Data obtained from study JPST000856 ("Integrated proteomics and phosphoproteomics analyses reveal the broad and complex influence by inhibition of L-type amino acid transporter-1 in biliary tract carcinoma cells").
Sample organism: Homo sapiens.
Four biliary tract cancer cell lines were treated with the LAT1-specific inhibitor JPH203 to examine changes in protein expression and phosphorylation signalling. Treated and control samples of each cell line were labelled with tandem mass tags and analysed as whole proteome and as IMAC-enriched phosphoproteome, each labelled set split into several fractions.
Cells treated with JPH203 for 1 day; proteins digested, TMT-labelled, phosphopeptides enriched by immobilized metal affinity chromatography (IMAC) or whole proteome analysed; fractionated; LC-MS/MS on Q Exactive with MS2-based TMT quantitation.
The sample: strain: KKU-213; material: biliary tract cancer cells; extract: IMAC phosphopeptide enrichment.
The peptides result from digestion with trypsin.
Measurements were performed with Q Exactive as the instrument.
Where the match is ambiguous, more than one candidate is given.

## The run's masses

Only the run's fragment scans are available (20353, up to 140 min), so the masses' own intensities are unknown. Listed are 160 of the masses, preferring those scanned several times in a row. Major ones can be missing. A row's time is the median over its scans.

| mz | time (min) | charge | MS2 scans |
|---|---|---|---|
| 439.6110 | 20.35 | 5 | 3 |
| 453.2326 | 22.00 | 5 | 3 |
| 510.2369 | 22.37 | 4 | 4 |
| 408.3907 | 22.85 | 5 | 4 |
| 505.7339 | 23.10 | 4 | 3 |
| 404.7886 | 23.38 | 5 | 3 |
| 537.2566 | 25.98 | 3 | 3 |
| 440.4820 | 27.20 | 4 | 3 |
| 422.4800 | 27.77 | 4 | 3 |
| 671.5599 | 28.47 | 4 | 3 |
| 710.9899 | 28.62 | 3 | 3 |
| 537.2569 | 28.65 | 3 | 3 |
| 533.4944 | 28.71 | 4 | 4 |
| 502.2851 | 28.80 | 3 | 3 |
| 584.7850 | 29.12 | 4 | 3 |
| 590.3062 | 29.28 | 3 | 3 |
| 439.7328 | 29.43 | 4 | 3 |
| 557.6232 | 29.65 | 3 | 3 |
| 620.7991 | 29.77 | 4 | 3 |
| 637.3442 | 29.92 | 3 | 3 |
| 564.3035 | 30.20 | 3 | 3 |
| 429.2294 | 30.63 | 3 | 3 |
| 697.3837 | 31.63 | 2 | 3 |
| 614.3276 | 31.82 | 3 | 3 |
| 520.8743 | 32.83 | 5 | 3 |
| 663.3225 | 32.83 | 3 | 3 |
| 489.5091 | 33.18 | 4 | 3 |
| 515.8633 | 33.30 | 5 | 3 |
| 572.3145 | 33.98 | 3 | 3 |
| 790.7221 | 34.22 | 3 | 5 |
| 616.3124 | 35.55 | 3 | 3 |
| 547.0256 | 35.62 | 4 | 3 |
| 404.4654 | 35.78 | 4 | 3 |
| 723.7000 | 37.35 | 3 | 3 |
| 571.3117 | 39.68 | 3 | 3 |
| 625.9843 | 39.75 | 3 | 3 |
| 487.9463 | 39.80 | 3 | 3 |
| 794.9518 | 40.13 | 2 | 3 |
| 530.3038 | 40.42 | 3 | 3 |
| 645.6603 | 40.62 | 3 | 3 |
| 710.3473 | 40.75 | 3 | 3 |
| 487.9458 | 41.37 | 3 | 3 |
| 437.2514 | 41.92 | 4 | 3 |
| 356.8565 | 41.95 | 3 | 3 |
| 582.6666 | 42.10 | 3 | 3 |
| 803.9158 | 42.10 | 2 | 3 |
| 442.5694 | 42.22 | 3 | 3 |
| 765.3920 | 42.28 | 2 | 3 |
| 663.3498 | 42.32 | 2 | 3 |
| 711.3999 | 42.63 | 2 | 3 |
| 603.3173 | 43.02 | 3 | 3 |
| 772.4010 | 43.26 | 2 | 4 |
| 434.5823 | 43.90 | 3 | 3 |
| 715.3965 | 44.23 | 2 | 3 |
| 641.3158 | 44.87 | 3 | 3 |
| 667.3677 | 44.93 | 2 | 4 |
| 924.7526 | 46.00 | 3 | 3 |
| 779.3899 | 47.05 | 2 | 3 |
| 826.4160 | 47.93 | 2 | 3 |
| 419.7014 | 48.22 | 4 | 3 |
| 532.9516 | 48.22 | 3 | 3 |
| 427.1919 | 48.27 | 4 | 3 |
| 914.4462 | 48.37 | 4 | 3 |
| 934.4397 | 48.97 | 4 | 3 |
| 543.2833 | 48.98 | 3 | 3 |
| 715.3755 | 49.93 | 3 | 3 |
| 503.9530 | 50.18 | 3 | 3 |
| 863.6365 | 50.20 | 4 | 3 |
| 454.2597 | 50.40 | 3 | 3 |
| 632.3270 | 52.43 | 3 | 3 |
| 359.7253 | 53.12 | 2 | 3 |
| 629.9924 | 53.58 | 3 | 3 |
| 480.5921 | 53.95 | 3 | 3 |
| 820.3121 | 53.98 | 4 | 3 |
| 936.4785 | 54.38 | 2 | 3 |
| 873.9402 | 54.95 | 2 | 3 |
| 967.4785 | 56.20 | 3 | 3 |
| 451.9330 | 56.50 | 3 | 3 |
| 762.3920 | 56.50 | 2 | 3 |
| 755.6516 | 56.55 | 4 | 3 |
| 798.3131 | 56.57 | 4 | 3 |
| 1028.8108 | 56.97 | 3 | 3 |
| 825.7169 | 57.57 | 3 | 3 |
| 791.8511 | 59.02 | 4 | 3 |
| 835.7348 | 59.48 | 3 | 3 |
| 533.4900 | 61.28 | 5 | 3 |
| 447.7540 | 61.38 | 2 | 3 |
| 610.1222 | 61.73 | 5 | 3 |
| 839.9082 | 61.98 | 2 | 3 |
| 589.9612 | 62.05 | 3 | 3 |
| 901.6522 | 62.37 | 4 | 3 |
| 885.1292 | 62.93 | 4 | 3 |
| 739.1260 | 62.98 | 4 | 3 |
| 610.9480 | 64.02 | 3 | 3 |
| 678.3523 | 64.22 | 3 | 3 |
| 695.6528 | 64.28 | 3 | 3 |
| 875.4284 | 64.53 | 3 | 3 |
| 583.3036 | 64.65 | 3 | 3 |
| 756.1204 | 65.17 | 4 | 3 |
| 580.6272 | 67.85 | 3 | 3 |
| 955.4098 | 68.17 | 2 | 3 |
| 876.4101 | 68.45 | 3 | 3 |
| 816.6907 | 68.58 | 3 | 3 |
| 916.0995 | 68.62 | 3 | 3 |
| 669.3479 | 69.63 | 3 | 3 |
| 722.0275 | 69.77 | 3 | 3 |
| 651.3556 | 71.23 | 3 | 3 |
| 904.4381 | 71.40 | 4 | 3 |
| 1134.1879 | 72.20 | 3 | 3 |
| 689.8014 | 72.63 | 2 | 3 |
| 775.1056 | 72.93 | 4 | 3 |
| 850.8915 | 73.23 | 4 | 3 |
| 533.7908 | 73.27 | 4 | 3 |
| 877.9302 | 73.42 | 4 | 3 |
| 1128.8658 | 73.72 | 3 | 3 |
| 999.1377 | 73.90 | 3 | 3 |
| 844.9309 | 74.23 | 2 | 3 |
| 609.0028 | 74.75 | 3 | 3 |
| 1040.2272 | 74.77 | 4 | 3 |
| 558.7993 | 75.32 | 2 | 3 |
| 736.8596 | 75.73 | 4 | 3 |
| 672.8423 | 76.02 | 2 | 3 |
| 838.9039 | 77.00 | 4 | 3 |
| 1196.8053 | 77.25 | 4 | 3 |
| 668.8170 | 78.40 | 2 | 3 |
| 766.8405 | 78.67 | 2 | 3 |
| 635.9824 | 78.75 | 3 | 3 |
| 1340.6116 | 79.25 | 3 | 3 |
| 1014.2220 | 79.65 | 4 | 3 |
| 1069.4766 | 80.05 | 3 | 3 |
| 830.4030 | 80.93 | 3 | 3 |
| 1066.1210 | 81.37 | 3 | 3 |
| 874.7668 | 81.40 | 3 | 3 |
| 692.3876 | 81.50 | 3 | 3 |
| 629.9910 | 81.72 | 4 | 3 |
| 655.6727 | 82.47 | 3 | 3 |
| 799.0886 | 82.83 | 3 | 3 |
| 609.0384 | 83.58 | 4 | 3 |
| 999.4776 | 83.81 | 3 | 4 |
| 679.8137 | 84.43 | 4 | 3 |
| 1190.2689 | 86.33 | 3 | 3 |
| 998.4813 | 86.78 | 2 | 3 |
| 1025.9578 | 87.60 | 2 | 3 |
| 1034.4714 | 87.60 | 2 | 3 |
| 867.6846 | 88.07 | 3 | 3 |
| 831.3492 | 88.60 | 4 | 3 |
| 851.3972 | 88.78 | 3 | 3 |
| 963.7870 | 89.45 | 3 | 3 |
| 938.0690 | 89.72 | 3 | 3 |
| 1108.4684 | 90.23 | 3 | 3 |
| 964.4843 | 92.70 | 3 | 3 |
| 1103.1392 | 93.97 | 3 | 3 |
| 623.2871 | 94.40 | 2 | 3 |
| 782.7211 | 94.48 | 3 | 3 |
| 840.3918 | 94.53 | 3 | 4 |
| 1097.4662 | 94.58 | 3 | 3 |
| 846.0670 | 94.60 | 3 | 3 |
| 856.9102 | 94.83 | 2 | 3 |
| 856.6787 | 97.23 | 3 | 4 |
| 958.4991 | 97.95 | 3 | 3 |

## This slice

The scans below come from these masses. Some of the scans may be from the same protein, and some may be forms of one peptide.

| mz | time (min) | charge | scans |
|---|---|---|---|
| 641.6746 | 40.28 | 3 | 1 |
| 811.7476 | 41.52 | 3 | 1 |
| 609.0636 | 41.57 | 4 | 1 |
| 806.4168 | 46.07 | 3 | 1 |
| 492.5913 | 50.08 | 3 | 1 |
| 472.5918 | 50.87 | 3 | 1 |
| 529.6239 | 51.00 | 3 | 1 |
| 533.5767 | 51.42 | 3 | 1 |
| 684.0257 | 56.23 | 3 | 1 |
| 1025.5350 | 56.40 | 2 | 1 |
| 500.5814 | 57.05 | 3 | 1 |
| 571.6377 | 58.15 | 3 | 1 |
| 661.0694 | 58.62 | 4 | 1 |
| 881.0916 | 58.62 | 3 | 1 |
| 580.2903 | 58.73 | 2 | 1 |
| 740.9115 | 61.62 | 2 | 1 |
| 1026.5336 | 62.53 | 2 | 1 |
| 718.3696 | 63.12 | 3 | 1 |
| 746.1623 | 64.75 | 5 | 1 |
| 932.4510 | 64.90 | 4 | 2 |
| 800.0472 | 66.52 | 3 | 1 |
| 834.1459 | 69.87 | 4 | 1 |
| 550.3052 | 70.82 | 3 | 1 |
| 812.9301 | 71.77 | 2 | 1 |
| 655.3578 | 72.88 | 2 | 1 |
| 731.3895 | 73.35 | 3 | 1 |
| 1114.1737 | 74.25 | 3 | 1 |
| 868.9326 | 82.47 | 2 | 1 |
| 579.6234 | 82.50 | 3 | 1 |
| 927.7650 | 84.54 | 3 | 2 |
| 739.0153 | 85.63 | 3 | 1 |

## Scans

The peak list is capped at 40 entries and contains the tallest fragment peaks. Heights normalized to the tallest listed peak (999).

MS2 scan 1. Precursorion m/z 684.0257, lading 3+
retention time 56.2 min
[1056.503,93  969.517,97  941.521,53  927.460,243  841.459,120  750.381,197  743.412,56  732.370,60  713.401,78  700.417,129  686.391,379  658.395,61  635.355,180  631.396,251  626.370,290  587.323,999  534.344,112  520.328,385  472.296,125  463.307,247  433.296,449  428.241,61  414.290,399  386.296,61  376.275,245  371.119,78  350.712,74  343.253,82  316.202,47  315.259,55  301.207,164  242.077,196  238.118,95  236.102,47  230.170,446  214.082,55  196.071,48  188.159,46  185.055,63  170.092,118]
Interpretation: [TMT6plex]-ALPDSQQVPSS[Phospho]PASK[TMT6plex]
Match confidence: 95%
Could also be: nothing close
Peak annotations: {"whole tag": 230.170, "b1": 301.207, "y4++": 316.202, "y5-H3PO4++": 350.712, "y1": 376.275, "a2": 386.296, "b2": 414.290, "y2": 463.307, "y3": 534.344, "b4": 626.370, "y4": 631.396, "y5-H3PO4": 700.417, "b5": 713.401, "b6": 841.459, "a7": 941.521, "b7": 969.517}

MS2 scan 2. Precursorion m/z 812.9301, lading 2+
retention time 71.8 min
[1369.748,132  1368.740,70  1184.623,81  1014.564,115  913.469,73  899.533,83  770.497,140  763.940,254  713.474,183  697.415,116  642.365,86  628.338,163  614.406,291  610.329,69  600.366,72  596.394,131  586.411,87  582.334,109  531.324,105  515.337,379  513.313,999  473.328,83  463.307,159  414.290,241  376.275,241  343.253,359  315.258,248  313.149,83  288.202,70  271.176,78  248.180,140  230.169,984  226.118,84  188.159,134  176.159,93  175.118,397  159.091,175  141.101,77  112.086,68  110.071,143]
Interpretation: [TMT6plex]-LATVVGEN[Deamidated]GS[Phospho]VLR
Match confidence: 90%
Could also be: nothing close
Peak annotations: {"immonium R-NH3": 112.086, "y1": 175.118, "whole tag": 230.169, "y2-NH3": 271.176, "y2": 288.202, "a1": 315.258, "b1": 343.253, "b2": 414.290, "y5-H3PO4": 513.313, "b3": 515.337, "a4": 586.411, "b4-H2O": 596.394, "b4": 614.406, "y6-H3PO4": 628.338, "b5": 713.474, "p-H3PO4++": 763.940, "b6": 770.497, "b7": 899.533, "y9-H3PO4": 913.469, "b8": 1014.564, "y12-H3PO4": 1184.623}

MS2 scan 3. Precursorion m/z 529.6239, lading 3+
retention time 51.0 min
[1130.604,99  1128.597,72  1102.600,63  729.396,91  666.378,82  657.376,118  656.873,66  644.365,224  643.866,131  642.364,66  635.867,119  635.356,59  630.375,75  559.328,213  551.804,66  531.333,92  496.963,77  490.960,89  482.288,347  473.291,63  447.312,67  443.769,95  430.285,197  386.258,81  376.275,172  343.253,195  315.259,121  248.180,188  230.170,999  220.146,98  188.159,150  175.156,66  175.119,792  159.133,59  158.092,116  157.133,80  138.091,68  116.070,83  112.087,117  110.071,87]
Interpretation: [TMT6plex]-LSETS[Phospho]IK[TMT6plex]DR
Match confidence: 50%
Could also be: [TMT6plex]-LSET[Phospho]SIK[TMT6plex]DR (prob. 45%)
Peak annotations (best match): {"immonium R-NH3": 112.087, "y1-NH3": 158.092, "y1": 175.119, "whole tag": 230.170, "a1": 315.259, "b1": 343.253, "b2": 430.285, "p-H3PO4+++": 496.963, "a3": 531.333, "b3": 559.328, "y3-NH3": 630.375, "b4-H2O": 642.364, "b5-H3PO4": 729.396}

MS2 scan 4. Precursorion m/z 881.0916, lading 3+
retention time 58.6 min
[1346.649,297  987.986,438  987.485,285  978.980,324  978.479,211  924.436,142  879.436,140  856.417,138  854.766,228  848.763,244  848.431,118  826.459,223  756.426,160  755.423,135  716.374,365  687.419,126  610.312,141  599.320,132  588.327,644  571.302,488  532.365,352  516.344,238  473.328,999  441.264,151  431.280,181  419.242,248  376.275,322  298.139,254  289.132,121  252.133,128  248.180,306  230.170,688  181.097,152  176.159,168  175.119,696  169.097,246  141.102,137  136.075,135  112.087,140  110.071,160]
Interpretation: [TMT6plex]-SRDPGMVRS[Phospho]PQNQYPAELMR
Match confidence: 90%
Could also be: nothing close
Peak annotations: {"immonium R-NH3": 112.087, "immonium Y": 136.075, "y1": 175.119, "whole tag": 230.170, "y2-NH3": 289.132, "internal PAE": 298.139, "y3": 419.242, "b3-NH3": 571.302, "b3": 588.327, "b9-H3PO4++": 599.320, "y6": 716.374, "p-H3PO4+++": 848.431, "p-H3PO4+++ 13C": 848.763, "b6-NH3": 856.417, "y7": 879.436, "y17-H3PO4++": 978.479, "y17-H3PO4++ 13C": 978.980, "y11": 1346.649}

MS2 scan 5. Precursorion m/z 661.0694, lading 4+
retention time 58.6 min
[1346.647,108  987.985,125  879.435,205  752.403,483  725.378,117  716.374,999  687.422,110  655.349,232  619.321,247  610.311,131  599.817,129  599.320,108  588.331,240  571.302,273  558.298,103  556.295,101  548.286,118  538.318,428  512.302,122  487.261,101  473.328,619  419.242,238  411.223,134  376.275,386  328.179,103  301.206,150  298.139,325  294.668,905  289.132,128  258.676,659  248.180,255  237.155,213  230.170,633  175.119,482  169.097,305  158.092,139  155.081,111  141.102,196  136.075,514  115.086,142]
Same neutral mass as scan 4, in a different charge state and at about the same time. The peaks in common include that scan's b3, y1, y3, y6, y7 and y11.
Interpretation: [TMT6plex]-SRDPGMVRS[Phospho]PQNQYPAELMR
Match confidence: 90%
Could also be: nothing close
Peak annotations: {"immonium Y": 136.075, "internal PA-CO": 141.102, "internal PG": 155.081, "y1-NH3": 158.092, "internal PA": 169.097, "y1": 175.119, "whole tag": 230.170, "b2++": 237.155, "y2-NH3": 289.132, "b3++": 294.668, "internal PAE": 298.139, "internal PAEL": 411.223, "y3": 419.242, "y4": 548.286, "b8-NH3++": 556.295, "b3-NH3": 571.302, "b3": 588.331, "b9-H3PO4++": 599.320, "b9-H3PO4++ 13C": 599.817, "y5": 619.321, "y6": 716.374, "b5-NH3": 725.378, "y7": 879.435, "y11": 1346.647}

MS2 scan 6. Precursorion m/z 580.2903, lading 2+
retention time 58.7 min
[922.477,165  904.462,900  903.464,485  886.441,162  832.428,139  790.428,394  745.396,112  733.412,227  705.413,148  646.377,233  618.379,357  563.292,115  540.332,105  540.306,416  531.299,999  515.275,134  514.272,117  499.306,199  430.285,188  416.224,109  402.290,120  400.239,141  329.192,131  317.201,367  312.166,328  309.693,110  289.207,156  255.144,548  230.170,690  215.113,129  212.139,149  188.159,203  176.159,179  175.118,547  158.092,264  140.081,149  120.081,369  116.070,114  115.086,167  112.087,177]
Interpretation: [TMT6plex]-SLS[Phospho]FSGPR
Match confidence: 99%
Could also be: nothing close
Peak annotations: {"immonium R-NH3": 112.087, "immonium F": 120.081, "y1-NH3": 158.092, "y1": 175.118, "whole tag": 230.170, "y2-NH3": 255.144, "a1": 289.207, "y3-NH3": 312.166, "b1": 317.201, "y3": 329.192, "a2": 402.290, "y4": 416.224, "b2": 430.285, "b3-H3PO4": 499.306, "p-H3PO4++": 531.299, "y5": 563.292, "b4-H3PO4": 646.377, "b5-H3PO4": 733.412, "y7-H3PO4": 745.396, "b6-H3PO4": 790.428}

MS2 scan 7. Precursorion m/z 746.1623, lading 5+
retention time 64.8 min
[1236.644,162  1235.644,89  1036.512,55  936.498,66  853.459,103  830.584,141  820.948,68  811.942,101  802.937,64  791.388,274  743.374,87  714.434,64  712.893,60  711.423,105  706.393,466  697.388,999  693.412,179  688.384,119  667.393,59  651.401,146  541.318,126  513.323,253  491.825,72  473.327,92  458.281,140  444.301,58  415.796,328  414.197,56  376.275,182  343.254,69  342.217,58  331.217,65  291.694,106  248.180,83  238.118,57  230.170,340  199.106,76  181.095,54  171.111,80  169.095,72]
Interpretation: [TMT6plex]-TLS[Phospho]PTPASATAPTSQGIPT[Phospho]SDEES[Phospho]TPK[TMT6plex]K[TMT6plex]
Match confidence: 25%
Could also be: [TMT6plex]-TLS[Phospho]PT[Phospho]PASATAPTSQGIPTSDEES[Phospho]TPK[TMT6plex]K[TMT6plex] (prob. 15%); [TMT6plex]-TLS[Phospho]PT[Phospho]PASATAPTSQGIPT[Phospho]SDEESTPK[TMT6plex]K[TMT6plex] (prob. 10%)
Peak annotations (best match): {"whole tag": 230.170, "b1": 331.217, "y1": 376.275, "internal PTSQ": 414.197, "y3++": 415.796, "b2": 444.301, "b3-H3PO4": 513.323, "b5-H3PO4": 711.423, "b5-H2O": 791.388, "y3": 830.584}

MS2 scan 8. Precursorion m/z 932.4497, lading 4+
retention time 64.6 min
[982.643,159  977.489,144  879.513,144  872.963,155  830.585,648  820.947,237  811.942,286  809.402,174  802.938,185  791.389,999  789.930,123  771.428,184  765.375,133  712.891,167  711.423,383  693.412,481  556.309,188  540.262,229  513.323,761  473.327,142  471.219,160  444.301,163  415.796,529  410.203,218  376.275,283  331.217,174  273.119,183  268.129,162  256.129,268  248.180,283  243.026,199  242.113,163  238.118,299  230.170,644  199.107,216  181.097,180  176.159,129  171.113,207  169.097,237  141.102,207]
Interpretation: [TMT6plex]-TLS[Phospho]PTPASATAPTSQGIPTSDEES[Phospho]T[Phospho]PK[TMT6plex]K[TMT6plex]
Match confidence: 85%
Could also be: nothing close
Peak annotations: {"internal PA-CO": 141.102, "internal PA": 169.097, "internal GI": 171.113, "internal PT-H2O": 181.097, "internal PT": 199.107, "whole tag": 230.170, "internal PAS-H2O": 238.118, "internal PAS": 256.129, "internal SQG": 273.119, "b1": 331.217, "y1": 376.275, "y3++": 415.796, "b2": 444.301, "internal PTSQG": 471.219, "b3-H3PO4": 513.323, "b5-H3PO4": 711.423, "b5-H2O": 791.389, "b5": 809.402, "y3": 830.585, "b7-H3PO4": 879.513, "b7": 977.489}

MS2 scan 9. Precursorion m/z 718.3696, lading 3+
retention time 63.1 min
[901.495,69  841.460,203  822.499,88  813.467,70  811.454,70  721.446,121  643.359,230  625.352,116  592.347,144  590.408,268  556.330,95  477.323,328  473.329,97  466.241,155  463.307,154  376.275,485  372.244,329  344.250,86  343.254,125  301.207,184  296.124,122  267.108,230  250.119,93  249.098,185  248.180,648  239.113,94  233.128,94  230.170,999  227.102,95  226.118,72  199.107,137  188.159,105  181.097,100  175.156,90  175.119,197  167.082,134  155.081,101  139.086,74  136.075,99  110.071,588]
Interpretation: [TMT6plex]-AAPSSPTPES[Phospho]PTMLTK[TMT6plex]
Match confidence: 95%
Could also be: nothing close
Peak annotations: {"whole tag": 230.170, "b1": 301.207, "a2": 344.250, "b2": 372.244, "y1": 376.275, "y2": 477.323, "b4": 556.330, "y3": 590.408, "b5-H2O": 625.352, "b5": 643.359, "y4": 721.446, "a7": 813.467, "y5": 822.499, "b7": 841.460}

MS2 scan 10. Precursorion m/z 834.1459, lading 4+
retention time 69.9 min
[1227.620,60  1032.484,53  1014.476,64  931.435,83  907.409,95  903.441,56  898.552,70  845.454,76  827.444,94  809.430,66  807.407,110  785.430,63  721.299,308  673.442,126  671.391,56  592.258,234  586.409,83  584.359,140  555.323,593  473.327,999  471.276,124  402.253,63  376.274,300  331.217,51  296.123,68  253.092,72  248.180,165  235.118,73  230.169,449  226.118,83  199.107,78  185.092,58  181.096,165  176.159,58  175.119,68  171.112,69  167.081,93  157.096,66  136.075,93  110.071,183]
Interpretation: [TMT6plex]-SC[Carbamidomethyl]DEPLTPPPHS[Phospho]PTSM[Oxidation]LQLIHDPVSPR
Match confidence: 65%
Could also be: [TMT6plex]-SC[Carbamidomethyl]DEPLTPPPHSPTS[Phospho]M[Oxidation]LQLIHDPVSPR (prob. 15%); [TMT6plex]-SC[Carbamidomethyl]DEPLTPPPHSPT[Phospho]SM[Oxidation]LQLIHDPVSPR (prob. 10%)
Peak annotations (best match): {"immonium H": 110.071, "y1": 175.119, "whole tag": 230.169, "y5": 555.323, "b3": 592.258, "b4": 721.299, "y7": 807.407, "a6": 903.441, "b6": 931.435, "b7-H2O": 1014.476, "b7": 1032.484}

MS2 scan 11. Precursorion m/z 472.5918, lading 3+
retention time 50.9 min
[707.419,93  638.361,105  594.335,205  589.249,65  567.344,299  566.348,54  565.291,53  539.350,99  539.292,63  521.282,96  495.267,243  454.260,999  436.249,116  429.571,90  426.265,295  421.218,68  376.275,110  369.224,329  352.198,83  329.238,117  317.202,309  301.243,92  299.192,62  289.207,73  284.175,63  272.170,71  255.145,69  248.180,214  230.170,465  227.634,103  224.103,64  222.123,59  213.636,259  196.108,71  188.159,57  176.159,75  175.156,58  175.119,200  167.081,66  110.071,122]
Interpretation: [TMT6plex]-SHLIVTS[Phospho]PPR
Match confidence: 85%
Could also be: [TMT6plex]-SHLIVT[Phospho]SPPR (prob. 15%)
Peak annotations (best match): {"immonium H": 110.071, "y1": 175.119, "b2++": 227.634, "whole tag": 230.170, "y2-NH3": 255.145, "y2": 272.170, "b3++": 284.175, "a1": 289.207, "b1": 317.202, "y3-NH3": 352.198, "y3": 369.224, "a2": 426.265, "b2-H2O": 436.249, "b2": 454.260, "y5-H3PO4": 539.292, "a3": 539.350, "b3": 567.344, "y6-H3PO4": 638.361}

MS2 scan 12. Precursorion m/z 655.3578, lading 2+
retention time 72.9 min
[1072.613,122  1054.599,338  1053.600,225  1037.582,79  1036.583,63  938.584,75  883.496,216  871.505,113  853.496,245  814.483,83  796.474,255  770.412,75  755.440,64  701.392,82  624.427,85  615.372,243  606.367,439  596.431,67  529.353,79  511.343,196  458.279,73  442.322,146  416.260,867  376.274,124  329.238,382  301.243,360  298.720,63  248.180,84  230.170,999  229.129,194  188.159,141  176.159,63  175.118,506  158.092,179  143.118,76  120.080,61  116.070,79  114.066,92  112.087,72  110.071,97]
Interpretation: [TMT6plex]-VLS[Phospho]IGDGIAR
Match confidence: 99%
Could also be: nothing close
Peak annotations: {"immonium R-NH3": 112.087, "y1-NH3": 158.092, "y1": 175.118, "y2-NH3": 229.129, "whole tag": 230.170, "a1": 301.243, "b1": 329.238, "y4": 416.260, "b2": 442.322, "b3-H3PO4": 511.343, "p-H3PO4++": 606.367, "b4-H3PO4": 624.427, "y7": 701.392, "y8-H3PO4": 770.412, "b6-H3PO4": 796.474, "b7-H3PO4": 853.496, "y9-H3PO4": 883.496}

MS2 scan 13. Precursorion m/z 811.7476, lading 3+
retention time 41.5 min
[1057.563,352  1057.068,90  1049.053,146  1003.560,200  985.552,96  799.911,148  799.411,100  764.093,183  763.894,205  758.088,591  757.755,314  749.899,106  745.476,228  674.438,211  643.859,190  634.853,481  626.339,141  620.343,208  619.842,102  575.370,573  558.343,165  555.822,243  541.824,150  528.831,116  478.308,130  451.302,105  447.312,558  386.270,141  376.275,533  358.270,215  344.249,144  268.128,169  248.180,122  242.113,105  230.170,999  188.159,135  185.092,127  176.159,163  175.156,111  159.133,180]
Interpretation: [TMT6plex]-RK[TMT6plex]M[Oxidation]EES[Phospho]DEEAVQAK[TMT6plex]
Match confidence: 99%
Could also be: nothing close
Peak annotations: {"whole tag": 230.170, "y1": 376.275, "b1": 386.270, "y2": 447.312, "y3-NH3": 558.343, "y3": 575.370, "y4": 674.438, "y5": 745.476, "y7-H2O": 985.552, "y7": 1003.560}

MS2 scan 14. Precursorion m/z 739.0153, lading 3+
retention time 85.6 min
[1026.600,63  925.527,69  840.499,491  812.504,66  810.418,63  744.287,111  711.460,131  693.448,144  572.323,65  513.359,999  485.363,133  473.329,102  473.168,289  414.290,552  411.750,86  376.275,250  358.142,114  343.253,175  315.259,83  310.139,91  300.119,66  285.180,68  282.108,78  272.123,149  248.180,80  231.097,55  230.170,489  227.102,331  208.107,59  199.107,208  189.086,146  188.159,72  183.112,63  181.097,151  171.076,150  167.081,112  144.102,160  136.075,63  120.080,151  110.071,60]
Interpretation: [TMT6plex]-LAVPTEVSTEVPEMDTS[Phospho]T
Match confidence: 40%
Could also be: [TMT6plex]-LAVPTEVSTEVPEMDT[Phospho]ST (prob. 20%); [TMT6plex]-LAVPTEVST[Phospho]EVPEMDTST (prob. 15%); [TMT6plex]-LAVPTEVSTEVPEMDTST[Phospho] (prob. 10%)
Peak annotations (best match): {"internal PT-H2O": 181.097, "y2-H3PO4": 189.086, "internal PT": 199.107, "internal PE": 227.102, "whole tag": 230.170, "internal TE": 231.097, "a1": 315.259, "b1": 343.253, "internal PEM": 358.142, "b2": 414.290, "internal PEMD": 473.168, "a3": 485.363, "b3": 513.359, "b5-H2O": 693.448, "b5": 711.460, "a6": 812.504, "b6": 840.499, "b8": 1026.600}

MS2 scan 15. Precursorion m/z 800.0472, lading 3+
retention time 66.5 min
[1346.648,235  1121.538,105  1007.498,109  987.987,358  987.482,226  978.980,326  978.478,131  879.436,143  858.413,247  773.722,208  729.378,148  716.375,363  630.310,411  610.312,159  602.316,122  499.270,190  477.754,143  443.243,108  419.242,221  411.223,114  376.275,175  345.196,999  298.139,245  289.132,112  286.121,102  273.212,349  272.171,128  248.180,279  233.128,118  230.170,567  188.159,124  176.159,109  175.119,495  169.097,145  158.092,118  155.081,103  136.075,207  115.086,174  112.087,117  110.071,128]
Compared with scan 5, this peptide measures about 243.13 Da lighter. Recurring here: that scan's y1, y3, y6, y7 and y11. Moved by the same mass: scan 5's b3 to 345.196 (b1 here).
Interpretation: [TMT6plex]-DPGMVRS[Phospho]PQNQYPAELMR
Match confidence: 99%
Could also be: nothing close
Peak annotations: {"immonium R-NH3": 112.087, "immonium Y": 136.075, "internal PG": 155.081, "y1-NH3": 158.092, "internal PA": 169.097, "y1": 175.119, "whole tag": 230.170, "internal PGM": 286.121, "y2-NH3": 289.132, "internal PAE": 298.139, "b1": 345.196, "internal PAEL": 411.223, "y3": 419.242, "b6++": 443.243, "b7-H3PO4++": 477.754, "b3": 499.270, "a4": 602.316, "b4": 630.310, "y6": 716.375, "b5": 729.378, "y7": 879.436, "y17-H3PO4++": 978.478, "y8": 1007.498, "y9": 1121.538, "y11": 1346.648}

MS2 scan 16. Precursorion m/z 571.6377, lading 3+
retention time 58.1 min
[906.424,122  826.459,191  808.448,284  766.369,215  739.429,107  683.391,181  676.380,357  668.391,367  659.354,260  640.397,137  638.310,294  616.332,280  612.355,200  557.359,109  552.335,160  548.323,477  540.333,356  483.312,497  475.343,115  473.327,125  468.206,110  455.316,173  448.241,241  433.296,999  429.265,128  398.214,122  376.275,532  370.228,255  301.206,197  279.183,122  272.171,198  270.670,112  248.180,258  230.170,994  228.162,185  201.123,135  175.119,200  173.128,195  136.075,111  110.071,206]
Interpretation: [TMT6plex]-AS[Phospho]LGQASIQN[Deamidated]GK[TMT6plex]
Match confidence: 90%
Could also be: nothing close
Peak annotations: {"internal SI-CO": 173.128, "internal SI": 201.123, "whole tag": 230.170, "b1": 301.206, "b2-H3PO4": 370.228, "y1": 376.275, "y2": 433.296, "b2": 468.206, "b3-H3PO4": 483.312, "b4-H3PO4": 540.333, "y3": 548.323, "b4": 638.310, "y4-NH3": 659.354, "b5-H3PO4": 668.391, "y4": 676.380, "b6-H3PO4": 739.429, "b5": 766.369, "b7-H3PO4": 826.459, "b7-H2O": 906.424}

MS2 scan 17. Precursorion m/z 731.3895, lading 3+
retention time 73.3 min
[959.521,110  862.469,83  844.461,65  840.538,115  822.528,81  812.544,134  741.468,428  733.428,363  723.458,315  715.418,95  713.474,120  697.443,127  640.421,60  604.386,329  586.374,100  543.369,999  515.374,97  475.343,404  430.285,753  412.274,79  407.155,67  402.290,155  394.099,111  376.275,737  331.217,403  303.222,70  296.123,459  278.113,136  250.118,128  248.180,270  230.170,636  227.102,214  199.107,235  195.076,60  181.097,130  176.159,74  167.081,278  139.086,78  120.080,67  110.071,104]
Interpretation: [TMT6plex]-TVLPTVPES[Phospho]PEEEVK[TMT6plex]
Match confidence: 99%
Could also be: nothing close
Peak annotations: {"internal PT-H2O": 181.097, "internal PT": 199.107, "internal PE": 227.102, "whole tag": 230.170, "a1": 303.222, "b1": 331.217, "y1": 376.275, "internal PES[Phospho]": 394.099, "a2": 402.290, "b2-H2O": 412.274, "b2": 430.285, "y2": 475.343, "a3": 515.374, "b3": 543.369, "y3-H2O": 586.374, "y3": 604.386, "b4": 640.421, "a5": 713.474, "y4-H2O": 715.418, "b5-H2O": 723.458, "y4": 733.428, "b5": 741.468, "a6": 812.544, "b6-H2O": 822.528, "b6": 840.538, "y5-H2O": 844.461, "y5": 862.469, "y6": 959.521}

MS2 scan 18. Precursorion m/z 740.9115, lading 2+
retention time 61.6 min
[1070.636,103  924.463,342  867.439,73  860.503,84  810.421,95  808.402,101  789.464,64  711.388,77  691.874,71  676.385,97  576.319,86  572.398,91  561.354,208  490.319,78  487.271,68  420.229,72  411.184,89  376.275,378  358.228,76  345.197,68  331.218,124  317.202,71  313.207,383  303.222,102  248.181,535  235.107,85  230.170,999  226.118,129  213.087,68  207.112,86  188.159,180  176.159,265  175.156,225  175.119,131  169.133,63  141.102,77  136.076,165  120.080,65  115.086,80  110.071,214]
Interpretation: [TMT6plex]-T[Phospho]PLALDANK[TMT6plex]
Match confidence: 99%
Could also be: nothing close
Peak annotations: {"whole tag": 230.170, "y1": 376.275, "b1": 411.184, "y2": 490.319, "y3": 561.354, "y4": 676.385, "y5": 789.464, "y6": 860.503, "y8": 1070.636}

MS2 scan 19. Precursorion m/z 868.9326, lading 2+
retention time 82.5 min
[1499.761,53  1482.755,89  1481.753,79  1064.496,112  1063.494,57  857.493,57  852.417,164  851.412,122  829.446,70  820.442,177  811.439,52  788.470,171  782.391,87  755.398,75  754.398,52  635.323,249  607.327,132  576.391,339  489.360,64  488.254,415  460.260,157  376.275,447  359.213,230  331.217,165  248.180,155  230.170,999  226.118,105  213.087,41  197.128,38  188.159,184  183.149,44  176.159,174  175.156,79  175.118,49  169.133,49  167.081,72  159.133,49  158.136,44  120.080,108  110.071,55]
Interpretation: [TMT6plex]-EEFFS[Phospho]PDSLK[TMT6plex]
Match confidence: 99%
Could also be: nothing close
Peak annotations: {"immonium F": 120.080, "internal PD": 213.087, "whole tag": 230.170, "a1": 331.217, "b1": 359.213, "y1": 376.275, "a2": 460.260, "b2": 488.254, "y2": 489.360, "y3": 576.391, "a3": 607.327, "b3": 635.323, "a4": 754.398, "b4": 782.391, "y5": 788.470, "b5-H3PO4": 851.412, "y6-H3PO4": 857.493, "b7-H3PO4": 1063.494}

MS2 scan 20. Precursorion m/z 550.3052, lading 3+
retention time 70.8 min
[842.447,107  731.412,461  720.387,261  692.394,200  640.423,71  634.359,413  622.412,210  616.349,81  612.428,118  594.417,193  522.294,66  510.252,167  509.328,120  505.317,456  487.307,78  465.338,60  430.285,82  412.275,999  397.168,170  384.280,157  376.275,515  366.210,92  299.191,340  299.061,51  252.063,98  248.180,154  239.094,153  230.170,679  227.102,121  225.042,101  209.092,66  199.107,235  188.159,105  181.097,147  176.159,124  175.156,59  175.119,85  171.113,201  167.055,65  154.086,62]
Interpretation: [TMT6plex]-S[Phospho]LPLPTPEEK[TMT6plex]
Match confidence: 99%
Could also be: nothing close
Peak annotations: {"internal PT-CO": 171.113, "internal PT-H2O": 181.097, "internal PT": 199.107, "internal PE-H2O": 209.092, "internal PE": 227.102, "whole tag": 230.170, "y4++": 366.210, "y1": 376.275, "b1": 397.168, "b2-H3PO4": 412.275, "y2-H2O": 487.307, "y2": 505.317, "b3-H3PO4": 509.328, "b2": 510.252, "y3-H2O": 616.349, "b4-H3PO4": 622.412, "y3": 634.359, "a4": 692.394, "b4": 720.387, "y4": 731.412}

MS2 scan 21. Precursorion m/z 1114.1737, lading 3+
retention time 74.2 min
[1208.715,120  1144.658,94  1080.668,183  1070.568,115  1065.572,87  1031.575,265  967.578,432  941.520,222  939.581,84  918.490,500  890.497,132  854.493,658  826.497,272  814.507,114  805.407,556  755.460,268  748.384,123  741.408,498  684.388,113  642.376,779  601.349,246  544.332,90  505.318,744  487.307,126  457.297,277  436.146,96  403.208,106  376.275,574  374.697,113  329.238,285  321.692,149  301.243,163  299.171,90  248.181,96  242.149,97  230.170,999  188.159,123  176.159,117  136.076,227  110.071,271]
Interpretation: [TMT6plex]-VQSGM[Oxidation]GLILQGYES[Phospho]GS[Phospho]EEEGEIHEK[TMT6plex]
Match confidence: 45%
Could also be: [TMT6plex]-VQSGM[Oxidation]GLILQGY[Phospho]ESGS[Phospho]EEEGEIHEK[TMT6plex] (prob. 30%); [TMT6plex]-VQSGM[Oxidation]GLILQGY[Phospho]ES[Phospho]GSEEEGEIHEK[TMT6plex] (prob. 25%)
Peak annotations (best match): {"immonium H": 110.071, "immonium Y": 136.076, "whole tag": 230.170, "internal LQ": 242.149, "internal LQG": 299.171, "a1": 301.243, "y3++": 321.692, "b1": 329.238, "y1": 376.275, "b2": 457.297, "y2-H2O": 487.307, "y2": 505.318, "b3": 544.332, "b4": 601.349, "y3": 642.376, "b5-CH4SO": 684.388, "b6-CH4SO": 741.408, "b5": 748.384, "y4": 755.460, "b6": 805.407, "b7-CH4SO": 854.493, "a7": 890.497, "b7": 918.490, "y6": 941.520, "b8-CH4SO": 967.578, "b8": 1031.575, "y7": 1070.568, "b9": 1144.658, "b10-CH4SO": 1208.715}

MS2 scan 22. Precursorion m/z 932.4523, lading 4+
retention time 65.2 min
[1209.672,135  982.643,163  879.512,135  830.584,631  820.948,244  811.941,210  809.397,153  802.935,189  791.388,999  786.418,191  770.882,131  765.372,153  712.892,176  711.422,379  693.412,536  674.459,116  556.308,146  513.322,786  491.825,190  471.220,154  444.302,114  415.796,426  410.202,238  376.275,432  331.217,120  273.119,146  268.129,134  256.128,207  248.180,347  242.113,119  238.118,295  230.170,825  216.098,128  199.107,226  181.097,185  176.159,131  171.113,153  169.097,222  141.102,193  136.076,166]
Interpretation: [TMT6plex]-TLS[Phospho]PTPAS[Phospho]ATAPTSQGIPTSDEEST[Phospho]PK[TMT6plex]K[TMT6plex]
Match confidence: 15%
Could also be: [TMT6plex]-TLS[Phospho]PTPASAT[Phospho]APTSQGIPTSDEEST[Phospho]PK[TMT6plex]K[TMT6plex] (prob. 10%); [TMT6plex]-TLS[Phospho]PTPAS[Phospho]ATAPTS[Phospho]QGIPTSDEESTPK[TMT6plex]K[TMT6plex] (prob. 5%); [TMT6plex]-TLS[Phospho]PTPAS[Phospho]ATAPTSQGIPTSDEES[Phospho]TPK[TMT6plex]K[TMT6plex] (prob. 5%)
Peak annotations (best match): {"internal PA-CO": 141.102, "internal PA": 169.097, "internal GI": 171.113, "internal PT-H2O": 181.097, "internal PT": 199.107, "internal SQ": 216.098, "whole tag": 230.170, "internal SQG": 273.119, "b1": 331.217, "y1": 376.275, "y3++": 415.796, "b2": 444.302, "internal PTSQG": 471.220, "b3-H3PO4": 513.322, "b5-H3PO4": 711.422, "y9-H2O++": 770.882, "b5-H2O": 791.388, "b5": 809.397, "y3": 830.584, "b7-H3PO4": 879.512, "y6-H2O": 1209.672}

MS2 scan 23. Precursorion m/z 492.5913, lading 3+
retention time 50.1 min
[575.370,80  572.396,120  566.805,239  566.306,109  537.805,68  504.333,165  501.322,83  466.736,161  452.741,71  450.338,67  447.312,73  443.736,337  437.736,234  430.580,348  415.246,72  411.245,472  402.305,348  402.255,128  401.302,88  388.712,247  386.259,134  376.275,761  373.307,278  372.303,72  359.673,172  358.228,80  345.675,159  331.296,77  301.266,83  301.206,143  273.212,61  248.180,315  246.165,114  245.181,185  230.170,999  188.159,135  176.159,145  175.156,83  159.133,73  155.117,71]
Interpretation: no reliable match

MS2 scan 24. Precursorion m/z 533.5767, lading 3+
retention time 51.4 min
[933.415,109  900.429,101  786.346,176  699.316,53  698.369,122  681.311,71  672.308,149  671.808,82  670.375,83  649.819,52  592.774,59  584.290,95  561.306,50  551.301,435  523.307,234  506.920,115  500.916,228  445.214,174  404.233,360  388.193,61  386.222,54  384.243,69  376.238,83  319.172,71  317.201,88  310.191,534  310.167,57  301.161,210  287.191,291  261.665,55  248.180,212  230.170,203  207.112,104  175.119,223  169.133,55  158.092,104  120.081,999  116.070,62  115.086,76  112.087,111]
Interpretation: [TMT6plex]-SSFFSDRGS[Phospho]GSR
Match confidence: 90%
Could also be: [TMT6plex]-SSFFSDRGSGS[Phospho]R (prob. 5%)
Peak annotations (best match): {"immonium R-NH3": 112.087, "immonium F": 120.081, "y1-NH3": 158.092, "y1": 175.119, "whole tag": 230.170, "y3-H2O": 301.161, "b1": 317.201, "y3": 319.172, "a2": 376.238, "b2-H2O": 386.222, "y4-H3PO4": 388.193, "b2": 404.233, "y5-H3PO4": 445.214, "p-H3PO4+++": 500.916, "a3": 523.307, "b3": 551.301, "y11-H3PO4++": 592.774, "a4": 670.375, "b4": 698.369, "b6": 900.429}

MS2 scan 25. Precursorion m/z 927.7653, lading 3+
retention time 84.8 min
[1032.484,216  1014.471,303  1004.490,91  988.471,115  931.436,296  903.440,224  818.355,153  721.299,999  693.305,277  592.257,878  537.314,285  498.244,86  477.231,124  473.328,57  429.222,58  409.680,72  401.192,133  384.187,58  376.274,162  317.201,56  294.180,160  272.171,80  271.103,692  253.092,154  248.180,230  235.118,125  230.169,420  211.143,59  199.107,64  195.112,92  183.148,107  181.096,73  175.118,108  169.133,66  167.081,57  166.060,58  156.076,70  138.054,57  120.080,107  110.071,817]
Interpretation: [TMT6plex]-SC[Carbamidomethyl]DEPLTPPPHS[Phospho]PTSMLQLIHD
Match confidence: 55%
Could also be: [TMT6plex]-SC[Carbamidomethyl]DEPLTPPPHSPTS[Phospho]MLQLIHD (prob. 20%); [TMT6plex]-SC[Carbamidomethyl]DEPLTPPPHSPT[Phospho]SMLQLIHD (prob. 10%)
Peak annotations (best match): {"immonium H": 110.071, "internal TP-H2O": 181.096, "internal PL-CO": 183.148, "internal PP": 195.112, "internal TP": 199.107, "internal PL": 211.143, "whole tag": 230.169, "internal PH": 235.118, "y2-H2O": 253.092, "y2": 271.103, "b1": 317.201, "y3": 384.187, "internal PPPH": 429.222, "b2": 477.231, "b3": 592.257, "a4": 693.305, "b4": 721.299, "b5": 818.355, "a6": 903.440, "b6": 931.436, "a7": 1004.490, "b7-H2O": 1014.471, "b7": 1032.484}

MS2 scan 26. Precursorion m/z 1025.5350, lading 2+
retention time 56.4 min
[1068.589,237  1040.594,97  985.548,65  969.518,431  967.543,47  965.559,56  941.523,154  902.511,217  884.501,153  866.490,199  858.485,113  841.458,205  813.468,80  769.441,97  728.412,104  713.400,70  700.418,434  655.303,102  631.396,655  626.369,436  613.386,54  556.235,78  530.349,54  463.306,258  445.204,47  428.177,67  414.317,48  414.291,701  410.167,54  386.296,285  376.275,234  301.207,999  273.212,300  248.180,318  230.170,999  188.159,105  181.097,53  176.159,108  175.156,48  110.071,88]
The same neutral mass as scan 1, in a different charge state and at about the same time. The peaks in common include that scan's b2, b4, b5, b6, b7, y1, y2 and y4.
Interpretation: [TMT6plex]-ALPDSQQVPSS[Phospho]PASK[TMT6plex]
Match confidence: 95%
Could also be: [TMT6plex]-ALPDSQQVPS[Phospho]SPASK[TMT6plex] (prob. 5%)
Peak annotations (best match): {"whole tag": 230.170, "a1": 273.212, "b1": 301.207, "y1": 376.275, "a2": 386.296, "b2": 414.291, "internal PDSQ": 428.177, "y2": 463.306, "internal PDSQQ": 556.235, "y4-H2O": 613.386, "b4": 626.369, "y4": 631.396, "internal PDSQQV": 655.303, "y5-H3PO4": 700.418, "b5": 713.400, "a6": 813.468, "b6": 841.458, "y7-H3PO4": 884.501, "a7": 941.523, "b7": 969.518, "a8": 1040.594, "b8": 1068.589}

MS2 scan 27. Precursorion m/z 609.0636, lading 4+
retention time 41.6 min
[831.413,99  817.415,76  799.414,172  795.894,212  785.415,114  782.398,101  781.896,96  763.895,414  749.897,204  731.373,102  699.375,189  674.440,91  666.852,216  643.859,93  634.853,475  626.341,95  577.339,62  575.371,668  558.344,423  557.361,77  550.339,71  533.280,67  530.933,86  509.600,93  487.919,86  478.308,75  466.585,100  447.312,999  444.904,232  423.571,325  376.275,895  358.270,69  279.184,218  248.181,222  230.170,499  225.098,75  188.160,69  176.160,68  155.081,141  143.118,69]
The same neutral mass as scan 13, in a different charge state and at about the same time. The peaks in common include that scan's y1, y2, y3 and y4.
Interpretation: [TMT6plex]-RK[TMT6plex]M[Oxidation]EES[Phospho]DEEAVQAK[TMT6plex]
Match confidence: 99%
Could also be: nothing close
Peak annotations: {"whole tag": 230.170, "a1": 358.270, "y1": 376.275, "y2": 447.312, "y3-H2O": 557.361, "y3-NH3": 558.344, "y3": 575.371, "b7-H3PO4++": 666.852, "y4": 674.440, "b8-H3PO4++": 731.373, "b9-H3PO4++": 795.894, "b10-H3PO4++": 831.413}

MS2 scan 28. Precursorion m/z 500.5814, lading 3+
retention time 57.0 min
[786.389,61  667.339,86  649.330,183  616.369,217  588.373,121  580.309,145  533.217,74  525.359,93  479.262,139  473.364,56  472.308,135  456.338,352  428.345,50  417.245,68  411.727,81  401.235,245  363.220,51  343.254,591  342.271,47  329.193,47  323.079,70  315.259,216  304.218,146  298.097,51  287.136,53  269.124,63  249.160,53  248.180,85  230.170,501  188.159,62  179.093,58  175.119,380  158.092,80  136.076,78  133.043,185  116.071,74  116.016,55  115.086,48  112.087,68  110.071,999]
Interpretation: [TMT6plex]-IIC[Carbamidomethyl]HS[Phospho]YLER
Match confidence: 99%
Could also be: nothing close
Peak annotations: {"immonium H": 110.071, "immonium R-NH3": 112.087, "immonium C(cam)": 133.043, "immonium Y": 136.076, "y1-NH3": 158.092, "y1": 175.119, "whole tag": 230.170, "y2-NH3": 287.136, "internal C[Carbamidomethyl]H": 298.097, "a1": 315.259, "b1": 343.254, "b5-H3PO4++": 411.727, "y3": 417.245, "a2": 428.345, "b2": 456.338, "y4": 580.309, "a3": 588.373, "b3": 616.369, "y5-H3PO4": 649.330, "y6-H3PO4": 786.389}

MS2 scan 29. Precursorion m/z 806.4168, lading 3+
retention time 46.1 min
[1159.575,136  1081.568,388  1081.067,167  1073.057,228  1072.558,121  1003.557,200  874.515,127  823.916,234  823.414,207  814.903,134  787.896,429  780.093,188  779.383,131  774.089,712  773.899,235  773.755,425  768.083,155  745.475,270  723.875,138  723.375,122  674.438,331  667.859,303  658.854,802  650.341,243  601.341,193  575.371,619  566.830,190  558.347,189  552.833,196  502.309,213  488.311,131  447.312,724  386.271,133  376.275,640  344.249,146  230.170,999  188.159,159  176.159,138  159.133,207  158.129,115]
Relative to scan 13, this peptide measures about 15.99 Da lighter. Recurring here: scan 13's b1, y1, y2, y3, y4, y5 and y7.
Interpretation: [TMT6plex]-RK[TMT6plex]MEES[Phospho]DEEAVQAK[TMT6plex]
Match confidence: 99%
Could also be: nothing close
Peak annotations: {"whole tag": 230.170, "y1": 376.275, "b1": 386.271, "y2": 447.312, "b4++": 502.309, "y3-NH3": 558.347, "b5++": 566.830, "y3": 575.371, "b6-H3PO4++": 601.341, "b7-H3PO4++": 658.854, "y4": 674.438, "b8-H3PO4++": 723.375, "b8-H3PO4++ 13C": 723.875, "y5": 745.475, "p-H3PO4+++": 773.755, "p-H3PO4+++ 13C": 774.089, "b9-H3PO4++": 787.896, "b10-H3PO4++": 823.414, "b10-H3PO4++ 13C": 823.916, "y6": 874.515, "y7": 1003.557}

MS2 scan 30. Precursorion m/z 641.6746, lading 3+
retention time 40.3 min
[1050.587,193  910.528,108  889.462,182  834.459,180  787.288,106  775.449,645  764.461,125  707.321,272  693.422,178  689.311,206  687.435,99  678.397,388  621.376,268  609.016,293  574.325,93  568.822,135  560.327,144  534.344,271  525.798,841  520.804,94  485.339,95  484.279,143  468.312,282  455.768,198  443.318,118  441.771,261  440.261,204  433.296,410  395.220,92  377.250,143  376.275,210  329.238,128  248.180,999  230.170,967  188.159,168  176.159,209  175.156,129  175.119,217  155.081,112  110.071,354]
Interpretation: [TMT6plex]-VRPQAEGT[Phospho]PGSTGK[TMT6plex]
Match confidence: 99%
Could also be: nothing close
Peak annotations: {"internal PG": 155.081, "whole tag": 230.170, "b1": 329.238, "y1": 376.275, "y2": 433.296, "b6++": 455.768, "b2-NH3": 468.312, "b7++": 484.279, "b2": 485.339, "b8-H3PO4++": 525.798, "y3": 534.344, "b9-H3PO4++": 574.325, "p-H3PO4+++": 609.016, "y4": 621.376, "y5": 678.397, "b4-NH3": 693.422, "b5-NH3": 764.461, "y6": 775.449, "b6": 910.528, "b8-H3PO4": 1050.587}

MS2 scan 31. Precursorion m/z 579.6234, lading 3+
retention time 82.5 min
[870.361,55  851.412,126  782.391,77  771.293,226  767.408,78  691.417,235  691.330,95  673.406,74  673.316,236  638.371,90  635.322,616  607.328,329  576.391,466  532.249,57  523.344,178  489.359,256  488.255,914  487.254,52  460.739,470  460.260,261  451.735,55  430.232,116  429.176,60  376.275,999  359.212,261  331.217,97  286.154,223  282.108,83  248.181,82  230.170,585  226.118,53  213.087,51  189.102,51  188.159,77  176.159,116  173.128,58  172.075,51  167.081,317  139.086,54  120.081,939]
The same neutral mass as scan 19, in a different charge state and at about the same time. Recurring here: scan 19's b1, b2, b3, b4, y1, y2 and y3.
Interpretation: [TMT6plex]-EEFFS[Phospho]PDSLK[TMT6plex]
Match confidence: 99%
Could also be: nothing close
Peak annotations: {"immonium F": 120.081, "internal PD": 213.087, "whole tag": 230.170, "a1": 331.217, "b1": 359.212, "y1": 376.275, "a2": 460.260, "b2": 488.255, "y2": 489.359, "y3": 576.391, "a3": 607.328, "b3": 635.322, "y4-H2O": 673.406, "y4": 691.417, "b4": 782.391, "b5-H3PO4": 851.412}

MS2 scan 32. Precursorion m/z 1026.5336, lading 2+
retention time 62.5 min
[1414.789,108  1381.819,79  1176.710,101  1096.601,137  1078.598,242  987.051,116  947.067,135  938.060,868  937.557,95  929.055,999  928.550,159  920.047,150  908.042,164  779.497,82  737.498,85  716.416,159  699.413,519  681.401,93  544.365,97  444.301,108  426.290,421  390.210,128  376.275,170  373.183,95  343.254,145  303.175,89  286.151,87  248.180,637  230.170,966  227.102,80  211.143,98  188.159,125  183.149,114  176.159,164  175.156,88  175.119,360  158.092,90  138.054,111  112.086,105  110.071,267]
Interpretation: [TMT6plex]-LT[Phospho]PVRPAAAS[Phospho]PIVSGAR
Match confidence: 90%
Could also be: nothing close
Peak annotations: {"immonium R-NH3": 112.086, "y1-NH3": 158.092, "y1": 175.119, "whole tag": 230.170, "y3-NH3": 286.151, "y3": 303.175, "b1": 343.254, "y4-NH3": 373.183, "y4": 390.210, "b2-H3PO4": 426.290, "y7-H2O": 681.401, "y7": 699.413, "y12-H3PO4": 1078.598}

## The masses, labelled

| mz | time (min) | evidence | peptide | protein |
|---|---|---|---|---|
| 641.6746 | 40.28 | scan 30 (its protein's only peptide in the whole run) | [TMT6plex]-VRPQAEGT[Phospho]PGSTGK[TMT6plex] | ADNP2 (rests on one peptide) |
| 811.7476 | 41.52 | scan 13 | [TMT6plex]-RK[TMT6plex]M[Oxidation]EES[Phospho]DEEAVQAK[TMT6plex] | KDM2A |
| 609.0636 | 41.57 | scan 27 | [TMT6plex]-RK[TMT6plex]M[Oxidation]EES[Phospho]DEEAVQAK[TMT6plex] | KDM2A |
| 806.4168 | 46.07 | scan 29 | [TMT6plex]-RK[TMT6plex]MEES[Phospho]DEEAVQAK[TMT6plex] | KDM2A |
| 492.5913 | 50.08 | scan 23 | unknown | - |
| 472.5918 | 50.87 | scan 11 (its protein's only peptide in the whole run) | [TMT6plex]-SHLIVTS[Phospho]PPR (site uncertain) | ZNF395 (rests on one peptide) |
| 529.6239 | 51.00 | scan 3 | [TMT6plex]-LSETS[Phospho]IK[TMT6plex]DR (site uncertain) | LIMA1 |
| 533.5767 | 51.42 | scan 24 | [TMT6plex]-SSFFSDRGS[Phospho]GSR (site uncertain) | DDX3X |
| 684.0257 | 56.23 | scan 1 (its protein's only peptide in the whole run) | [TMT6plex]-ALPDSQQVPSS[Phospho]PASK[TMT6plex] | RGS12 (rests on one peptide) |
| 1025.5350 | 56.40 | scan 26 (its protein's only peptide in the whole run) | [TMT6plex]-ALPDSQQVPSS[Phospho]PASK[TMT6plex] (site uncertain) | RGS12 (rests on one peptide) |
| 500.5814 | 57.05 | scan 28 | [TMT6plex]-IIC[Carbamidomethyl]HS[Phospho]YLER | INCENP |
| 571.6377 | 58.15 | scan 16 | [TMT6plex]-AS[Phospho]LGQASIQN[Deamidated]GK[TMT6plex] | MARK2 |
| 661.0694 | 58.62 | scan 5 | [TMT6plex]-SRDPGMVRS[Phospho]PQNQYPAELMR | MCM7 |
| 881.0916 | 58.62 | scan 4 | [TMT6plex]-SRDPGMVRS[Phospho]PQNQYPAELMR | MCM7 |
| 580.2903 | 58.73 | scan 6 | [TMT6plex]-SLS[Phospho]FSGPR | NHSL1 |
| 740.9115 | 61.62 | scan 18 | [TMT6plex]-T[Phospho]PLALDANK[TMT6plex] | ILF3 |
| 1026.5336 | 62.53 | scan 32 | [TMT6plex]-LT[Phospho]PVRPAAAS[Phospho]PIVSGAR | KDM2A |
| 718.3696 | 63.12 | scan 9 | [TMT6plex]-AAPSSPTPES[Phospho]PTMLTK[TMT6plex] | INCENP |
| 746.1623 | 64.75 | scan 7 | [TMT6plex]-TLS[Phospho]PTPASATAPTSQGIPT[Phospho]SDEES[Phospho]TPK[TMT6plex]K[TMT6plex] (only a guess) | INCENP, if the peptide is right |
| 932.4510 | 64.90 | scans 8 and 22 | [TMT6plex]-TLS[Phospho]PTPASATAPTSQGIPTSDEES[Phospho]T[Phospho]PK[TMT6plex]K[TMT6plex] | INCENP |
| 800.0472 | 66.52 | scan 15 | [TMT6plex]-DPGMVRS[Phospho]PQNQYPAELMR | MCM7 |
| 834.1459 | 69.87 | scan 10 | [TMT6plex]-SC[Carbamidomethyl]DEPLTPPPHS[Phospho]PTSM[Oxidation]LQLIHDPVSPR (site uncertain) | KDM2A |
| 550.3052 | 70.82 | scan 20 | [TMT6plex]-S[Phospho]LPLPTPEEK[TMT6plex] | NHSL1 |
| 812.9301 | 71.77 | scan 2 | [TMT6plex]-LATVVGEN[Deamidated]GS[Phospho]VLR | INCENP |
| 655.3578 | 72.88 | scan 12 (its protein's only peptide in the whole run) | [TMT6plex]-VLS[Phospho]IGDGIAR | ATP5F1A (rests on one peptide) |
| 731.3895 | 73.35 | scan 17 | [TMT6plex]-TVLPTVPES[Phospho]PEEEVK[TMT6plex] | ZC3H11A |
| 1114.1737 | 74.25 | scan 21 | [TMT6plex]-VQSGM[Oxidation]GLILQGYES[Phospho]GS[Phospho]EEEGEIHEK[TMT6plex] (site uncertain) | PRP4K |
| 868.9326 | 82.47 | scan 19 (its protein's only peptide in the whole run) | [TMT6plex]-EEFFS[Phospho]PDSLK[TMT6plex] | ZBTB5 (rests on one peptide) |
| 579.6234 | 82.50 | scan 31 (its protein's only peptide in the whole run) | [TMT6plex]-EEFFS[Phospho]PDSLK[TMT6plex] | ZBTB5 (rests on one peptide) |
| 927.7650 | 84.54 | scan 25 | [TMT6plex]-SC[Carbamidomethyl]DEPLTPPPHS[Phospho]PTSMLQLIHD (site uncertain) | KDM2A |
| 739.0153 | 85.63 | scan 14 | [TMT6plex]-LAVPTEVSTEVPEMDTS[Phospho]T (site uncertain) | ZNF593 |

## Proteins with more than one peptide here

- Scans 2, 8, 9 and 28: 4 peptides of Inner centromere protein (INCENP, Q9NQS7). These scans cover residues 110-122, 139-154, 195-222 and 353-361 of its 918 residues. Scans 7 and 22 may belong here too.
- Scans 4, 5 and 15: 2 peptides of DNA replication licensing factor MCM7 (MCM7, P33993). These scans cover residues 113-132 of its 719 residues.
- Scans 6 and 20: 2 peptides of NHS-like protein 1 (NHSL1, Q5SYE7). These scans cover residues 198-207 and 1493-1500 of its 1610 residues.
- Scans 10, 13, 25, 27, 29 and 32: 4 peptides of Lysine-specific demethylase 2A (KDM2A, Q9Y2K7). These scans cover residues 549-565, 687-700 and 707-733 of its 1162 residues.